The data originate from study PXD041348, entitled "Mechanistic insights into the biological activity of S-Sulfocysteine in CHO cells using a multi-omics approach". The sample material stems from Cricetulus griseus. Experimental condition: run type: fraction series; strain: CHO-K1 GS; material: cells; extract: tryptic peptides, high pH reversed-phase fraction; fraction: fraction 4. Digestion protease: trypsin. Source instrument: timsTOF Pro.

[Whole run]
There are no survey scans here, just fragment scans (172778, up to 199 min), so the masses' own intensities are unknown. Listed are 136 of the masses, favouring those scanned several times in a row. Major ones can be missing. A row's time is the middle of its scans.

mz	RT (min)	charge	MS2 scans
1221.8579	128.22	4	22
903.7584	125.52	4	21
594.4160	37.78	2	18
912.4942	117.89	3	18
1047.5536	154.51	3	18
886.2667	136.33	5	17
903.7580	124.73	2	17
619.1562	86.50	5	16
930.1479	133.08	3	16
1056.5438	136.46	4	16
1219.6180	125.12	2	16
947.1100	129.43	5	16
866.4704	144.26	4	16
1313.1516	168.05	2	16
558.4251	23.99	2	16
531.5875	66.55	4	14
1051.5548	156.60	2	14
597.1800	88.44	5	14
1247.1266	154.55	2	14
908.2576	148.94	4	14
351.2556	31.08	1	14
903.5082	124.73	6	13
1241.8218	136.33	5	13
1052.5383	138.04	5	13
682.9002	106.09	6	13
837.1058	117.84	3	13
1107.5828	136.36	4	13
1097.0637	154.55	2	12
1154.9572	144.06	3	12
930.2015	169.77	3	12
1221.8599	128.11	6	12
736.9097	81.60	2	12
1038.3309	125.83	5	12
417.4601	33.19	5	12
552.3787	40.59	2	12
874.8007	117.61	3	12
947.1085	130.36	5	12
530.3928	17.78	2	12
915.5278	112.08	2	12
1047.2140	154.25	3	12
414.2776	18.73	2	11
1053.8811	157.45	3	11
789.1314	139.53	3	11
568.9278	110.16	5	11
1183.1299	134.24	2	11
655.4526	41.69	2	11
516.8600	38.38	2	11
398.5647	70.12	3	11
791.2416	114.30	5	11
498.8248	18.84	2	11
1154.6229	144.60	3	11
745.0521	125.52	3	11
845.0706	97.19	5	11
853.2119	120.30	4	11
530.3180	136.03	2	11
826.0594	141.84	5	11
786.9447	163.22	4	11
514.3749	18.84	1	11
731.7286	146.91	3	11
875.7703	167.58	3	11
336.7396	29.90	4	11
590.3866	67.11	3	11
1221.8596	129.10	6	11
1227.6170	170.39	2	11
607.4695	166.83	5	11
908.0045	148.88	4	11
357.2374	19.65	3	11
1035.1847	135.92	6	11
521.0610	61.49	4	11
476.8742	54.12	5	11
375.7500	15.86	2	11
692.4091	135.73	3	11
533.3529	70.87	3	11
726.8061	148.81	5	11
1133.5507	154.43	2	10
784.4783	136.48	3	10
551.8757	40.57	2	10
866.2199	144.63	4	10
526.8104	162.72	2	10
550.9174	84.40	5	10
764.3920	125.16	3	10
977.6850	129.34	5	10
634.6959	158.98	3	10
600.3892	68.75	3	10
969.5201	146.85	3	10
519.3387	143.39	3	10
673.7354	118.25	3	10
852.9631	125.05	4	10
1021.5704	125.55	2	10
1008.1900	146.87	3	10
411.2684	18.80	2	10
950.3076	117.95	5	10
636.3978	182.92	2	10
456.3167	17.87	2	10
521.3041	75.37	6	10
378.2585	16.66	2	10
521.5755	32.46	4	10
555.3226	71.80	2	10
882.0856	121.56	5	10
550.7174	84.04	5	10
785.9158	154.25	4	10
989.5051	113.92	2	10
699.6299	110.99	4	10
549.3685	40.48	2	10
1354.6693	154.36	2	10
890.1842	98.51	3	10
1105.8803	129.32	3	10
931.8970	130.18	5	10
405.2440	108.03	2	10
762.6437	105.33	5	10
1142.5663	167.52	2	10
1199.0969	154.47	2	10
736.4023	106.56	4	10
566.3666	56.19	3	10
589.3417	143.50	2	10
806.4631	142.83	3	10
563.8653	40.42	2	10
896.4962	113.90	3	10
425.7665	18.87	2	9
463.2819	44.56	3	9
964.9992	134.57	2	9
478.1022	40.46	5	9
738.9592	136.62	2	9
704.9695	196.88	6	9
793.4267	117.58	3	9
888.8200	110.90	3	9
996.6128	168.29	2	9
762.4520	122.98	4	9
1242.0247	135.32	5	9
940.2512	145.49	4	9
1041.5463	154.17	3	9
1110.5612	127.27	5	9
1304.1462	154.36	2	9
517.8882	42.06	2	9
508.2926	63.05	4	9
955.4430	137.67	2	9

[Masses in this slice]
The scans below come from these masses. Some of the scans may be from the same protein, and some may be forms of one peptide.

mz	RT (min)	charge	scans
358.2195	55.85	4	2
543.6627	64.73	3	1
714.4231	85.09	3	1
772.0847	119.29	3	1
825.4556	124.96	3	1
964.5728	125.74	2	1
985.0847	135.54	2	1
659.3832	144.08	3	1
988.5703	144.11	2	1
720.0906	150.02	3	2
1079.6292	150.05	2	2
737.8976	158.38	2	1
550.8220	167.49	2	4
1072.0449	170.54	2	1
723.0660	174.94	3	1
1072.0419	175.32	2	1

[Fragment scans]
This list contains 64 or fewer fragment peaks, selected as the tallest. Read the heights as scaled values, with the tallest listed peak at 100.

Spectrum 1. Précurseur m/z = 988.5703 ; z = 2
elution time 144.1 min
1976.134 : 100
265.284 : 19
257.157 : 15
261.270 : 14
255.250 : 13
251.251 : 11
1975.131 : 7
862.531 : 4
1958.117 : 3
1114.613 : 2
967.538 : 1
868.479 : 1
Peak identities: 862.53 -> y5, 868.48 -> b5, 967.54 -> b6 +V, 1114.61 -> b7 +F, 1976.13 -> prec
Candidate peptides:
  (+304.21)-SFTIDVFPVTNK(+304.21)	0.90
Source protein: T-complex protein 1 subunit zeta (H671_4g12862, A0A061I221)

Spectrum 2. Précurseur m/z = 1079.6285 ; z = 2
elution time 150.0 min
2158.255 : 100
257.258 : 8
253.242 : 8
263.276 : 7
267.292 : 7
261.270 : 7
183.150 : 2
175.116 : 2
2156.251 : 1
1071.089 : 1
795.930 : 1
Peak identities: 175.12 -> y1 +R, 2158.26 -> prec
Candidate peptides:
  (+304.21)-NVGVVVVGFPATPIIESR	0.60
  something else	0.40
Source protein: Serine palmitoyltransferase 2 (SPTLC2, O54694), if the peptide is right

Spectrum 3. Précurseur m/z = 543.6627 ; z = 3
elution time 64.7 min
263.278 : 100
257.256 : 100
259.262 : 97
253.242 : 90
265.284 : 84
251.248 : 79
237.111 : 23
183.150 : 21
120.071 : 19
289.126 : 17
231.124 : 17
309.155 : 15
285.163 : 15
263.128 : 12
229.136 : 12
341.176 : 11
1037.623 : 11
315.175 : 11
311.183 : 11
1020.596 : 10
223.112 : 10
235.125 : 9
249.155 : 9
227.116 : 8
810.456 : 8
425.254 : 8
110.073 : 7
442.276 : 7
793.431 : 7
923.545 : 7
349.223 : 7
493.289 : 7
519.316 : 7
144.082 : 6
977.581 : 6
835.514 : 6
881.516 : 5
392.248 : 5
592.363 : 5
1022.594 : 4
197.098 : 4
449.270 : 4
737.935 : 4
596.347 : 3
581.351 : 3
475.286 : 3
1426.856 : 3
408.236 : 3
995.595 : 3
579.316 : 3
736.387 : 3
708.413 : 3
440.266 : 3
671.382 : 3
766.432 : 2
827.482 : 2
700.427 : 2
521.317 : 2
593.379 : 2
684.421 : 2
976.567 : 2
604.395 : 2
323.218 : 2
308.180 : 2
Peak identities: 442.28 -> y4, 827.48 -> y7 +TQR, 1037.62 -> y9 +PL, 519.32 -> y9(2+), 392.25 -> b1 +(+304.21)-S, 493.29 -> b2 +T, 592.36 -> b3 +V, 671.38 -> b10(2+), 425.25 -> y4-NH3, 581.35 -> y5-NH3, 810.46 -> y7-NH3, 923.55 -> y8-NH3, 1020.60 -> y9-NH3, 475.29 -> b2-H2O
Candidate peptides:
  (+304.21)-STVPLTQRPGIR	0.90
Source protein: L antigen family member 3 (Lage3, A0A3L7H393)

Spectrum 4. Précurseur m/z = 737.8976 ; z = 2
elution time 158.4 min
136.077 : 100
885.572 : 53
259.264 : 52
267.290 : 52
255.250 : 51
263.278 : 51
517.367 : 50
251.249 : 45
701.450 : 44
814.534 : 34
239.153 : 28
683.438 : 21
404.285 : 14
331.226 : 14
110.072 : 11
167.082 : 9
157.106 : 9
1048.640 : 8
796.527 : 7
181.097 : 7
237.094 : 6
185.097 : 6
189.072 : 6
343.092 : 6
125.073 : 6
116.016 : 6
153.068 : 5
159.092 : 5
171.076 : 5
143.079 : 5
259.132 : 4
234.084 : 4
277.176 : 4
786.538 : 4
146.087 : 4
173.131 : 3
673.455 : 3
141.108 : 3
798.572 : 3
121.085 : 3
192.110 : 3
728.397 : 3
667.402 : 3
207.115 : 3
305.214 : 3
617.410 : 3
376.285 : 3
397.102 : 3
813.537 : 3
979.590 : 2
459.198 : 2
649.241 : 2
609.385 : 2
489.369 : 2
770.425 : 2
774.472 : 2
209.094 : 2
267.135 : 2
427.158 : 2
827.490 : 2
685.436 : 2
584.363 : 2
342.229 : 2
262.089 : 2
Peak identities: 267.14 -> y2 +TF, 427.16 -> y3 +C(+57.02), 404.29 -> b1 +(+304.21)-V, 517.37 -> b2 +I, 701.45 -> b4 +PS, 814.53 -> b5 +L, 885.57 -> b6 +A, 1048.64 -> b7 +Y, 683.44 -> b4-H2O, 796.53 -> b5-H2O, 376.29 -> a1, 489.37 -> a2, 673.46 -> a4, 786.54 -> a5, 136.08 -> immonium Y, 305.21 -> tag ion
Candidate peptides:
  (+304.21)-VIPSLAYC(+57.02)TF	0.99
Source protein: Glucose-6-phosphatase (G6pc3, G3HLJ2)

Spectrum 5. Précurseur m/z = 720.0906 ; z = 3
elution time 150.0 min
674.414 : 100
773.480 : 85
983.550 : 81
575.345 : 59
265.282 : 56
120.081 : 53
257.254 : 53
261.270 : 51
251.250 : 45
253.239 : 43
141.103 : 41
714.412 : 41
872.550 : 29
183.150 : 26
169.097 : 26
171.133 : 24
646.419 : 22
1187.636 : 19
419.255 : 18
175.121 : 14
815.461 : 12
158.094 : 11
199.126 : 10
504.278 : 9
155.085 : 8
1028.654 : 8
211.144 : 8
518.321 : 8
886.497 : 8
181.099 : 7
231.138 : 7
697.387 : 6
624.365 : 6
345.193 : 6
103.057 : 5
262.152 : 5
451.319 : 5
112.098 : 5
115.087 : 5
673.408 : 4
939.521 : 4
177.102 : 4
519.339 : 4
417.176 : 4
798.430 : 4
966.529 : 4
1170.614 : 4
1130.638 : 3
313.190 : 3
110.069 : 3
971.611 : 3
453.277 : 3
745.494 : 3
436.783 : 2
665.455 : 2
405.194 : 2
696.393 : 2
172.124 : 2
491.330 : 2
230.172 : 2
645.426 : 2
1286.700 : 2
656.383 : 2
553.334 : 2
Peak identities: 175.12 -> y1 +R, 262.15 -> y2 +S, 504.28 -> y4 +IE, 714.41 -> y6 +PI, 815.46 -> y7 +T, 886.50 -> y8 +A, 983.55 -> y9 +P, 1187.64 -> y11 +GF, 1286.70 -> y12 +V, 419.26 -> b1 +(+304.21)-N, 518.32 -> b2 +V, 575.35 -> b3 +G, 674.41 -> b4 +V, 773.48 -> b5 +V, 872.55 -> b6 +V, 971.61 -> b7 +V, 1028.65 -> b8 +G, 158.09 -> y1-NH3, 696.39 -> y6-H2O, 697.39 -> y6-NH3, 798.43 -> y7-NH3, 966.53 -> y9-NH3, 1170.61 -> y11-NH3, 646.42 -> a4, 141.10 -> PA-CO internal, 169.10 -> PA internal, 183.15 -> PI-CO internal, 211.14 -> PI internal, 120.08 -> immonium F
Candidate peptides:
  (+304.21)-NVGVVVVGFPATPIIESR	0.99
Source protein: Serine palmitoyltransferase 2 (SPTLC2, O54694)

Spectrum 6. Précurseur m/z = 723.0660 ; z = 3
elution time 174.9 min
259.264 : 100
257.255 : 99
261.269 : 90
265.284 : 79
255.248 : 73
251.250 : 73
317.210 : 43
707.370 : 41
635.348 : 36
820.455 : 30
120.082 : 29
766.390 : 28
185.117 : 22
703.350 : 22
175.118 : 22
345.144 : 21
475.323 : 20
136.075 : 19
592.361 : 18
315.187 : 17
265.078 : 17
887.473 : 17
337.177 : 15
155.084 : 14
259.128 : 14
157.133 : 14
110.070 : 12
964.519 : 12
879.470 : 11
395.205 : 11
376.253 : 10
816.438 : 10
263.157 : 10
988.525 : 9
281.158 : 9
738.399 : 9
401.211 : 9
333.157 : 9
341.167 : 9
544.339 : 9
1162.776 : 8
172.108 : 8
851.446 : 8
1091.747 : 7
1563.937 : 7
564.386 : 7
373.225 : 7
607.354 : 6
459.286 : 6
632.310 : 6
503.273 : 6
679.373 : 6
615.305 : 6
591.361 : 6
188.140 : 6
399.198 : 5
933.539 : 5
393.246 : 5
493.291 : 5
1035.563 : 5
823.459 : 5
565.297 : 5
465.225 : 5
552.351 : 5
Peak identities: 175.12 -> y1 +R, 395.21 -> y3 +YG, 964.52 -> y8, 1035.56 -> y9 +A, 565.30 -> b2 +(+304.21)-EM, 707.37 -> b4 +AA, 820.46 -> b5 +L, 933.54 -> b6 +I, 679.37 -> a4, 136.08 -> immonium Y
Candidate peptides:
  (+304.21)-EMAALIAQALQTINYGR	0.90
Source protein: inositol-phosphate phosphatase (I79_012096, G3HMW7)
Looks chimeric with: (+304.21)-AVC(+57.02)MLSNTTAIAEAWAR, 3+, precursor 723.71. Ions: 475.32 -> b2, 503.27 -> y4, 632.31 -> y5, 635.35 -> b3, 703.35 -> y6, 766.39 -> b4, 816.44 -> y7, 879.47 -> b5, 887.47 -> y8, 988.53 -> y9

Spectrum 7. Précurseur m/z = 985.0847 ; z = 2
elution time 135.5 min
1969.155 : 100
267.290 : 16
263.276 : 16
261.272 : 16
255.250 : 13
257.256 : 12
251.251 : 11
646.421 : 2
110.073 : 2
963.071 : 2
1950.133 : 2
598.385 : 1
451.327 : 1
Peak identities: 451.33 -> y1 +K(+304.21), 598.39 -> y2 +F, 646.42 -> b3 +(+304.21)-LLD, 1969.16 -> prec, 110.07 -> immonium H
Candidate peptides:
  (+304.21)-LLDSSTVTHLFK(+304.21)	0.90
Source protein: Proteasome subunit alpha type (H671_5g14943, A0A061I019)

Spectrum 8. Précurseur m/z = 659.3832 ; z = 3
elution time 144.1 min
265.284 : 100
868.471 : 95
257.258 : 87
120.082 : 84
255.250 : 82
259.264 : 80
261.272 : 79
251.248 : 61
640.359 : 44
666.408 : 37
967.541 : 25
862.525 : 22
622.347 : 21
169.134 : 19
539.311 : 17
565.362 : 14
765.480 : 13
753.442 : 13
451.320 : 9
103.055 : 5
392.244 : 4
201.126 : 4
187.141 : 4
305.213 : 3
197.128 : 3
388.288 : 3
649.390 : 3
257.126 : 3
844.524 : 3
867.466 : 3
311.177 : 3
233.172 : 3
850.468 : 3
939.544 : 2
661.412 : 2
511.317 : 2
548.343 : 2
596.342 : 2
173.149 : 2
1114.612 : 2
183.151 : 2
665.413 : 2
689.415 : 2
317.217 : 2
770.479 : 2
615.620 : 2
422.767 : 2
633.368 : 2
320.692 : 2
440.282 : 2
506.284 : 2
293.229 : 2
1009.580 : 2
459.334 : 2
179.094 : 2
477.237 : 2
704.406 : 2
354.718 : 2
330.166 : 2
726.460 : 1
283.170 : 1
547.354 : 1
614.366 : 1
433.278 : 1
Same neutral mass as scan 1, at another charge and at about the same time. Shared peaks include that scan's b5, b6, b7 and y5.
Peak identities: 451.32 -> y1 +K(+304.21), 565.36 -> y2 +N, 666.41 -> y3 +T, 765.48 -> y4 +V, 862.53 -> y5 +P, 1009.58 -> y6 +F, 392.24 -> b1 +(+304.21)-S, 539.31 -> b2 +F, 640.36 -> b3 +T, 753.44 -> b4 +I, 868.47 -> b5 +D, 967.54 -> b6 +V, 1114.61 -> b7 +F, 547.35 -> y2-H2O, 548.34 -> y2-NH3, 649.39 -> y3-NH3, 844.52 -> y5-H2O, 422.77 -> y5-H2O(2+), 622.35 -> b3-H2O, 850.47 -> b5-H2O, 511.32 -> a2, 939.54 -> a6, 169.13 -> PV-CO internal, 197.13 -> PV internal, 330.17 -> TID internal, 120.08 -> immonium F, 305.21 -> tag ion
Candidate peptides:
  (+304.21)-SFTIDVFPVTNK(+304.21)	0.99
Source protein: T-complex protein 1 subunit zeta (H671_4g12862, A0A061I221)

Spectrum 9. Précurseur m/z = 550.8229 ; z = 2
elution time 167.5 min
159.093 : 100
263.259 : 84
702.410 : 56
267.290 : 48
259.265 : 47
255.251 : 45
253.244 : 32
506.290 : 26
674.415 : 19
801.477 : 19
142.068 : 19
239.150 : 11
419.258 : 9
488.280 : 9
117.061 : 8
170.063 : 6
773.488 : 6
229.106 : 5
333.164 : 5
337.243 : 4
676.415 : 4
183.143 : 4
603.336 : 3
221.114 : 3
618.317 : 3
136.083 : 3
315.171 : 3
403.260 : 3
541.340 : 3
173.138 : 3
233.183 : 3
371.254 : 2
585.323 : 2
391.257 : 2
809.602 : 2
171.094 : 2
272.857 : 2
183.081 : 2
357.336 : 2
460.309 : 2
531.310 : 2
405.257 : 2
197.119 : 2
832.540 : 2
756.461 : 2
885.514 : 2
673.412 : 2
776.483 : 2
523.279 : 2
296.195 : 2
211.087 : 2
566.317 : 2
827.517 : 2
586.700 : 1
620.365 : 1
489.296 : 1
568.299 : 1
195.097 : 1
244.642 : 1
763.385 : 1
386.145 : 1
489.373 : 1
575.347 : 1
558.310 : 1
Peak identities: none made
Candidate peptides: no peptide assigned

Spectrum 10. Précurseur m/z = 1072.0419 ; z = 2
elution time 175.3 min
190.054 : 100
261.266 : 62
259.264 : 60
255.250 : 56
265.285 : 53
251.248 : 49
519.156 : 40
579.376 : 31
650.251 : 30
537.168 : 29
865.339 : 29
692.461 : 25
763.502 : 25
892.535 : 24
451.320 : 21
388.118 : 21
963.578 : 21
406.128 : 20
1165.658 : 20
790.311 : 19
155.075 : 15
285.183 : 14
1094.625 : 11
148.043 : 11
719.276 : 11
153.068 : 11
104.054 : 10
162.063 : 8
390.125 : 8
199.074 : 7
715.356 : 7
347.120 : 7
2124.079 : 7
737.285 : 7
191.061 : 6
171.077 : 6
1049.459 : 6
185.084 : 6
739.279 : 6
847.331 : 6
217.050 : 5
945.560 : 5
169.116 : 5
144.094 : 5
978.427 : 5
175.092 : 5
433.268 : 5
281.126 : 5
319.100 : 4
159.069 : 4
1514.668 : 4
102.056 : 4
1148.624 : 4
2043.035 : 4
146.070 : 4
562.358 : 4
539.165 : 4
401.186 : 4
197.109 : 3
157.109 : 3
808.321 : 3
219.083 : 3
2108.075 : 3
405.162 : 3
Peak identities: 451.32 -> y1 +K(+304.21), 579.38 -> y2 +Q, 692.46 -> y3 +L, 763.50 -> y4 +A, 892.54 -> y5 +E, 963.58 -> y6 +A, 1094.63 -> y7 +M, 1165.66 -> y8 +A, 190.05 -> b1 +(+42.01)-M(+15.99), 319.10 -> b2 +E, 406.13 -> b3 +S, 537.17 -> b4 +M, 650.25 -> b5 +L, 737.29 -> b6 +S, 808.32 -> b7 +A, 865.34 -> b8 +G, 978.43 -> b9 +I, 1049.46 -> b10 +A, 562.36 -> y2-NH3, 945.56 -> y6-H2O, 1148.62 -> y8-NH3, 388.12 -> b3-H2O, 519.16 -> b4-H2O, 719.28 -> b6-H2O, 790.31 -> b7-H2O, 847.33 -> b8-H2O, 102.06 -> immonium E, 104.05 -> immonium M
Candidate peptides:
  (+42.01)-M(+15.99)ESMLSAGIAMAEALQK(+304.21)	0.99
Source protein: Glucose-6-phosphatase (G6pc3, G3HLJ2)

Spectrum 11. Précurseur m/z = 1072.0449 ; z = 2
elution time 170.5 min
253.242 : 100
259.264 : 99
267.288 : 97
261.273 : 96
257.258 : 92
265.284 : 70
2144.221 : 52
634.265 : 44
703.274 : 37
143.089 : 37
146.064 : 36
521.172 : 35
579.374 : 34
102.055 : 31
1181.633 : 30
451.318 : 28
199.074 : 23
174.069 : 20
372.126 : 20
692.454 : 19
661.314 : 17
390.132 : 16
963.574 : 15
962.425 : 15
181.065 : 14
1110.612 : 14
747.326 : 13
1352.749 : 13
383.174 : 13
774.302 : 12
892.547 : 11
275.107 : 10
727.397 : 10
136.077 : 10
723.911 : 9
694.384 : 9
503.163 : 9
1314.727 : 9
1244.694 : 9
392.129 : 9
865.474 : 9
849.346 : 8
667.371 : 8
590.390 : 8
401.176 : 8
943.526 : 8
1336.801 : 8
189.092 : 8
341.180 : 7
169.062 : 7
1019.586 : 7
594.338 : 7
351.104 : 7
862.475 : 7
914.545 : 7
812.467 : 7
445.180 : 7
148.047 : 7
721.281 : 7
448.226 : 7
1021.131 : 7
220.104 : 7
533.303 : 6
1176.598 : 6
Same precursor as scan 10, but 5 min earlier. A modification may sit on another residue here, which would move the fragments between the two sites. The peaks in common include scan 10's y1, y2, y3, y5 and y6.
Peak identities: 451.32 -> y1 +K(+304.21), 579.37 -> y2 +Q, 692.45 -> y3 +L, 892.55 -> y5 +EA, 963.57 -> y6 +A, 1110.61 -> y7 +M(+15.99), 1181.63 -> y8 +A, 390.13 -> b3 +(+42.01)-MES, 521.17 -> b4 +M, 634.27 -> b5 +L, 721.28 -> b6 +S, 849.35 -> b8 +AG, 962.43 -> b9 +I, 667.37 -> y10-H2O(2+), 372.13 -> b3-H2O, 503.16 -> b4-H2O, 703.27 -> b6-H2O, 774.30 -> b7-H2O, 146.06 -> a1, 275.11 -> a2, 102.06 -> immonium E
Candidate peptides:
  (+42.01)-MESMLSAGIAM(+15.99)AEALQK(+304.21)	0.99
Source protein: Glucose-6-phosphatase (G6pc3, G3HLJ2)

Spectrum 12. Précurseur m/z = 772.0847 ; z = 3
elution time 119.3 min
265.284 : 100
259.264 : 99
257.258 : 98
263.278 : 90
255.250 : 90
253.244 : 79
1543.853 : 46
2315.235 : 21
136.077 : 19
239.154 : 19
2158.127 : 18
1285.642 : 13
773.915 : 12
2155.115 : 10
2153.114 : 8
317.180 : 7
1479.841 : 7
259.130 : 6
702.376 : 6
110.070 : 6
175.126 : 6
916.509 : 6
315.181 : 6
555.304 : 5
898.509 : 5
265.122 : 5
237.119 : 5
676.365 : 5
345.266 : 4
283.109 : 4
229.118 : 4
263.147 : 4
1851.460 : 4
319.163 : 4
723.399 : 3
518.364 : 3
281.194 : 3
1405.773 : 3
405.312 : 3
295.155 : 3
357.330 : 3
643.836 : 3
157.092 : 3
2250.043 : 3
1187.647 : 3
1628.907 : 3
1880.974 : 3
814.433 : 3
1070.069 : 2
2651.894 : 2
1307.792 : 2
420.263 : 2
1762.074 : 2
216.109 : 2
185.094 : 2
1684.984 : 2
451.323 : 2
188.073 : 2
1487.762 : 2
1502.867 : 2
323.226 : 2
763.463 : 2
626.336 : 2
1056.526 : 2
Peak identities: 1285.64 -> y7, 555.30 -> b2 +(+304.21)-SY, 702.38 -> b3 +F, 916.51 -> b5 +LT, 898.51 -> b5-H2O, 136.08 -> immonium Y
Candidate peptides:
  (+304.21)-SYFLTIPYEEC(+57.02)K(+304.21)R	0.90
Source protein: Nicotinamide riboside kinase 1 isoform X2 (LOC100751894, A0A9J7JIQ8)

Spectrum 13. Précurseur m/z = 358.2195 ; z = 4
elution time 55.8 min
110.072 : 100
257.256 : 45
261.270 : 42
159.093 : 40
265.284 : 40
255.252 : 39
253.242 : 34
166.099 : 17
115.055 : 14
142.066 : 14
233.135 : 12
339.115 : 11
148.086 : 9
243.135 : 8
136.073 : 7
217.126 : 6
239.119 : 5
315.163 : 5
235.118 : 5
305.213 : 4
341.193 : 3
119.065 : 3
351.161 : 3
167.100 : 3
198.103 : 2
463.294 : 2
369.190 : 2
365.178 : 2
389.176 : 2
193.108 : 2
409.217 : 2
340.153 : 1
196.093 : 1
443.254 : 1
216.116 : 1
Peak identities: none made
Candidate peptides: no confident match

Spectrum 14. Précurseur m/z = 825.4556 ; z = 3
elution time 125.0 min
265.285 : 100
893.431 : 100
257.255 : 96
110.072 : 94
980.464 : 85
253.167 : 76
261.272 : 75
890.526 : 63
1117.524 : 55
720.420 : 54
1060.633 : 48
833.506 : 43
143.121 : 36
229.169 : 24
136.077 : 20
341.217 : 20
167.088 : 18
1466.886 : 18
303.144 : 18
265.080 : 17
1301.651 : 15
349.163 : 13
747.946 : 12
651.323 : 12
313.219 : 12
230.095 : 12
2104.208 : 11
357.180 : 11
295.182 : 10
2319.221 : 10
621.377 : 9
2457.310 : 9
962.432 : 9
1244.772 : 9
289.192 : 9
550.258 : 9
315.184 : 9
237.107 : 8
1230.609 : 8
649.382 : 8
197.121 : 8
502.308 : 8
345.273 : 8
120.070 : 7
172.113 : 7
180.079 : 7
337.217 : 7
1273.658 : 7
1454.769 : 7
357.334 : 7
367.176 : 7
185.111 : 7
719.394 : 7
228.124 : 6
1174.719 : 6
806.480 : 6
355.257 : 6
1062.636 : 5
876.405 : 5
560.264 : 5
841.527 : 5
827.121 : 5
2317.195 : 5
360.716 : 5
Peak identities: 893.43 -> y7, 980.46 -> y8 +S, 1117.52 -> y9 +H, 1230.61 -> y10 +L, 1301.65 -> y11 +A, 651.32 -> y11(2+), 649.38 -> b4, 720.42 -> b5 +A, 833.51 -> b6 +L, 890.53 -> b7 +G, 1060.63 -> b9 +LG, 1244.77 -> b11 +IA, 747.95 -> b13(2+) +LH, 876.41 -> y7-NH3, 550.26 -> y9-H2O(2+), 341.22 -> LGLG internal, 110.07 -> immonium H, 136.08 -> immonium Y
Candidate peptides:
  (+304.21)-VSGTALGLGIALHSPC(+57.02)YGQIR	0.99
Source protein: Glucose-6-phosphatase (G6pc3, G3HLJ2)

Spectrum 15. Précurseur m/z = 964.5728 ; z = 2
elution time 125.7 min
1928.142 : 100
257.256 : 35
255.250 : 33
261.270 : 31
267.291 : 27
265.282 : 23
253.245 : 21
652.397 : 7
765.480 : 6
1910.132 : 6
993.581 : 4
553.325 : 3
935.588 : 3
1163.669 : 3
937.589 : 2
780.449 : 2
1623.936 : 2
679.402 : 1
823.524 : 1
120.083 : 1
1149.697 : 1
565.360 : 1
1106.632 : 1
Peak identities: 565.36 -> y3 +GGK(+304.21), 679.40 -> y4 +N, 780.45 -> y5 +T, 1106.63 -> y9, 1163.67 -> y10 +G, 553.33 -> b2 +(+304.21)-TF, 652.40 -> b3 +V, 765.48 -> b4 +I, 935.59 -> b6 +GI, 1928.14 -> prec, 120.08 -> immonium F
Candidate peptides:
  (+304.21)-TFVIGIGGVTNGGK(+304.21)	0.90
Source protein: Nicotinamide riboside kinase 1 isoform X2 (LOC100751894, A0A9J7JIQ8)

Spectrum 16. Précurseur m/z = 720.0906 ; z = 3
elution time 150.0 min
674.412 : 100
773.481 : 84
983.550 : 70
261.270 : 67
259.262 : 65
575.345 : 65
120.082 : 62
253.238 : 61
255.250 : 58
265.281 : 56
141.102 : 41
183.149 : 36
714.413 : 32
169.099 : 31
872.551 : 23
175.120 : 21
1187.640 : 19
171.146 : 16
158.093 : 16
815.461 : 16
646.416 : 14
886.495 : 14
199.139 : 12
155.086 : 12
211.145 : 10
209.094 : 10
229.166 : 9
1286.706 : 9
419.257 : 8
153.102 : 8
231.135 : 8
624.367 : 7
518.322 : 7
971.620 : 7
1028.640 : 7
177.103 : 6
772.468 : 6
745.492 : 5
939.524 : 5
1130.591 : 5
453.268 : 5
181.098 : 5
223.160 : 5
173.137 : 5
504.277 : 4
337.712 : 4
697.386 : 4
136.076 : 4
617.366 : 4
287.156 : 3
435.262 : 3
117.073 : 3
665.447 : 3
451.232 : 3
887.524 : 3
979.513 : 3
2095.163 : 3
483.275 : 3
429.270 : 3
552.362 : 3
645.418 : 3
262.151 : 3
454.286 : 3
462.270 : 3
The same precursor as scan 5 and at about the same time. Recurring here: scan 5's y2, y4, y6, y7, y8, y9, y11 and y12.
Peak identities: 175.12 -> y1 +R, 262.15 -> y2 +S, 504.28 -> y4 +IE, 617.37 -> y5 +I, 714.41 -> y6 +P, 815.46 -> y7 +T, 886.50 -> y8 +A, 983.55 -> y9 +P, 1187.64 -> y11 +GF, 1286.71 -> y12 +V, 419.26 -> b1 +(+304.21)-N, 518.32 -> b2 +V, 575.35 -> b3 +G, 674.41 -> b4 +V, 773.48 -> b5 +V, 872.55 -> b6 +V, 971.62 -> b7 +V, 1028.64 -> b8 +G, 158.09 -> y1-NH3, 697.39 -> y6-NH3, 483.28 -> y9-H2O(2+), 646.42 -> a4, 745.49 -> a5, 183.15 -> PI-CO internal, 211.15 -> PI internal, 453.27 -> PIIE internal, 120.08 -> immonium F
Candidate peptides:
  (+304.21)-NVGVVVVGFPATPIIESR	0.99
Source protein: Serine palmitoyltransferase 2 (SPTLC2, O54694)

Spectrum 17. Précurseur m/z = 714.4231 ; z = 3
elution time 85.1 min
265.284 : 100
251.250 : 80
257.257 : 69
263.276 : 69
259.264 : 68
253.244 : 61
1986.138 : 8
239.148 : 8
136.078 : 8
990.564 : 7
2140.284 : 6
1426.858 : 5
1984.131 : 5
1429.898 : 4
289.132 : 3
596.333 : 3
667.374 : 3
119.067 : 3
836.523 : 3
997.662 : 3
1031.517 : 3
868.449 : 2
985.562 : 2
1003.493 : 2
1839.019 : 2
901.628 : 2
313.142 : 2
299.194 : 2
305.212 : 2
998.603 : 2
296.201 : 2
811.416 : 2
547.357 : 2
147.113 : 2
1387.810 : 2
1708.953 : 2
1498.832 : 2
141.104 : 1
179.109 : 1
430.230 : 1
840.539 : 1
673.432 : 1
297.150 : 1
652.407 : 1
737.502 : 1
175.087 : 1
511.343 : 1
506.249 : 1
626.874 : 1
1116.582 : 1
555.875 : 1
Peak identities: 997.66 -> y4, 555.88 -> y5(2+) +I, 596.33 -> b3 +(+304.21)-SFG, 667.37 -> b4 +A, 811.42 -> b6 +SG, 868.45 -> b7 +G, 1031.52 -> b8 +Y, 547.36 -> y5-NH3(2+), 136.08 -> immonium Y, 305.21 -> tag ion
Candidate peptides:
  (+304.21)-SFGASGGYIGGK(+304.21)K(+304.21)	0.90
Source protein: Serine palmitoyltransferase 2 (SPTLC2, O54694)

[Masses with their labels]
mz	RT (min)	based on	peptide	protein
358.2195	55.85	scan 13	unassigned	-
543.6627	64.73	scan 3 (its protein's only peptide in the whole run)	(+304.21)-STVPLTQRPGIR	Lage3 (rests on one peptide)
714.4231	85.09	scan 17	(+304.21)-SFGASGGYIGGK(+304.21)K(+304.21)	SPTLC2
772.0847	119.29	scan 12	(+304.21)-SYFLTIPYEEC(+57.02)K(+304.21)R	Nicotinamide riboside kinase 1 isoform X2 (A0A9J7JIQ8)
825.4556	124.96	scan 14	(+304.21)-VSGTALGLGIALHSPC(+57.02)YGQIR	G6pc3
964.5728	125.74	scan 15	(+304.21)-TFVIGIGGVTNGGK(+304.21)	Nicotinamide riboside kinase 1 isoform X2 (A0A9J7JIQ8)
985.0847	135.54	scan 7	(+304.21)-LLDSSTVTHLFK(+304.21)	Proteasome subunit alpha type (A0A061I019)
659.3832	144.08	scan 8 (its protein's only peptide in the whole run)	(+304.21)-SFTIDVFPVTNK(+304.21)	T-complex protein 1 subunit zeta (A0A061I221) (rests on one peptide)
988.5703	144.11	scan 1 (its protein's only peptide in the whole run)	(+304.21)-SFTIDVFPVTNK(+304.21)	T-complex protein 1 subunit zeta (A0A061I221) (rests on one peptide)
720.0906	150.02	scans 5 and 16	(+304.21)-NVGVVVVGFPATPIIESR	SPTLC2
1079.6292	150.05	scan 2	(+304.21)-NVGVVVVGFPATPIIESR (uncertain)	SPTLC2, if the peptide is right
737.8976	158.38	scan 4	(+304.21)-VIPSLAYC(+57.02)TF	G6pc3
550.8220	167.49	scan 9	unassigned	-
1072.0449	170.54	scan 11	(+42.01)-MESMLSAGIAM(+15.99)AEALQK(+304.21)	G6pc3
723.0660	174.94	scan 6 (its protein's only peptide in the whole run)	(+304.21)-EMAALIAQALQTINYGR	inositol-phosphate phosphatase (G3HMW7) (rests on one peptide)
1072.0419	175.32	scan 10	(+42.01)-M(+15.99)ESMLSAGIAMAEALQK(+304.21)	G6pc3

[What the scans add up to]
- Scans 4, 10, 11 and 14: 3 peptides of Glucose-6-phosphatase (G6pc3, G3HLJ2). These scans cover residues 1-17, 144-153 and 254-274 of its 346 residues.
- Scans 5, 16 and 17: 2 peptides of Serine palmitoyltransferase 2 (SPTLC2, O54694). These scans cover residues 378-390 and 488-505 of its 560 residues. Scan 2 may belong here too.
- Scans 12 and 15: 2 peptides of Nicotinamide riboside kinase 1 isoform X2 (LOC100751894, A0A9J7JIQ8). These scans cover residues 3-16 and 115-127 of its 201 residues.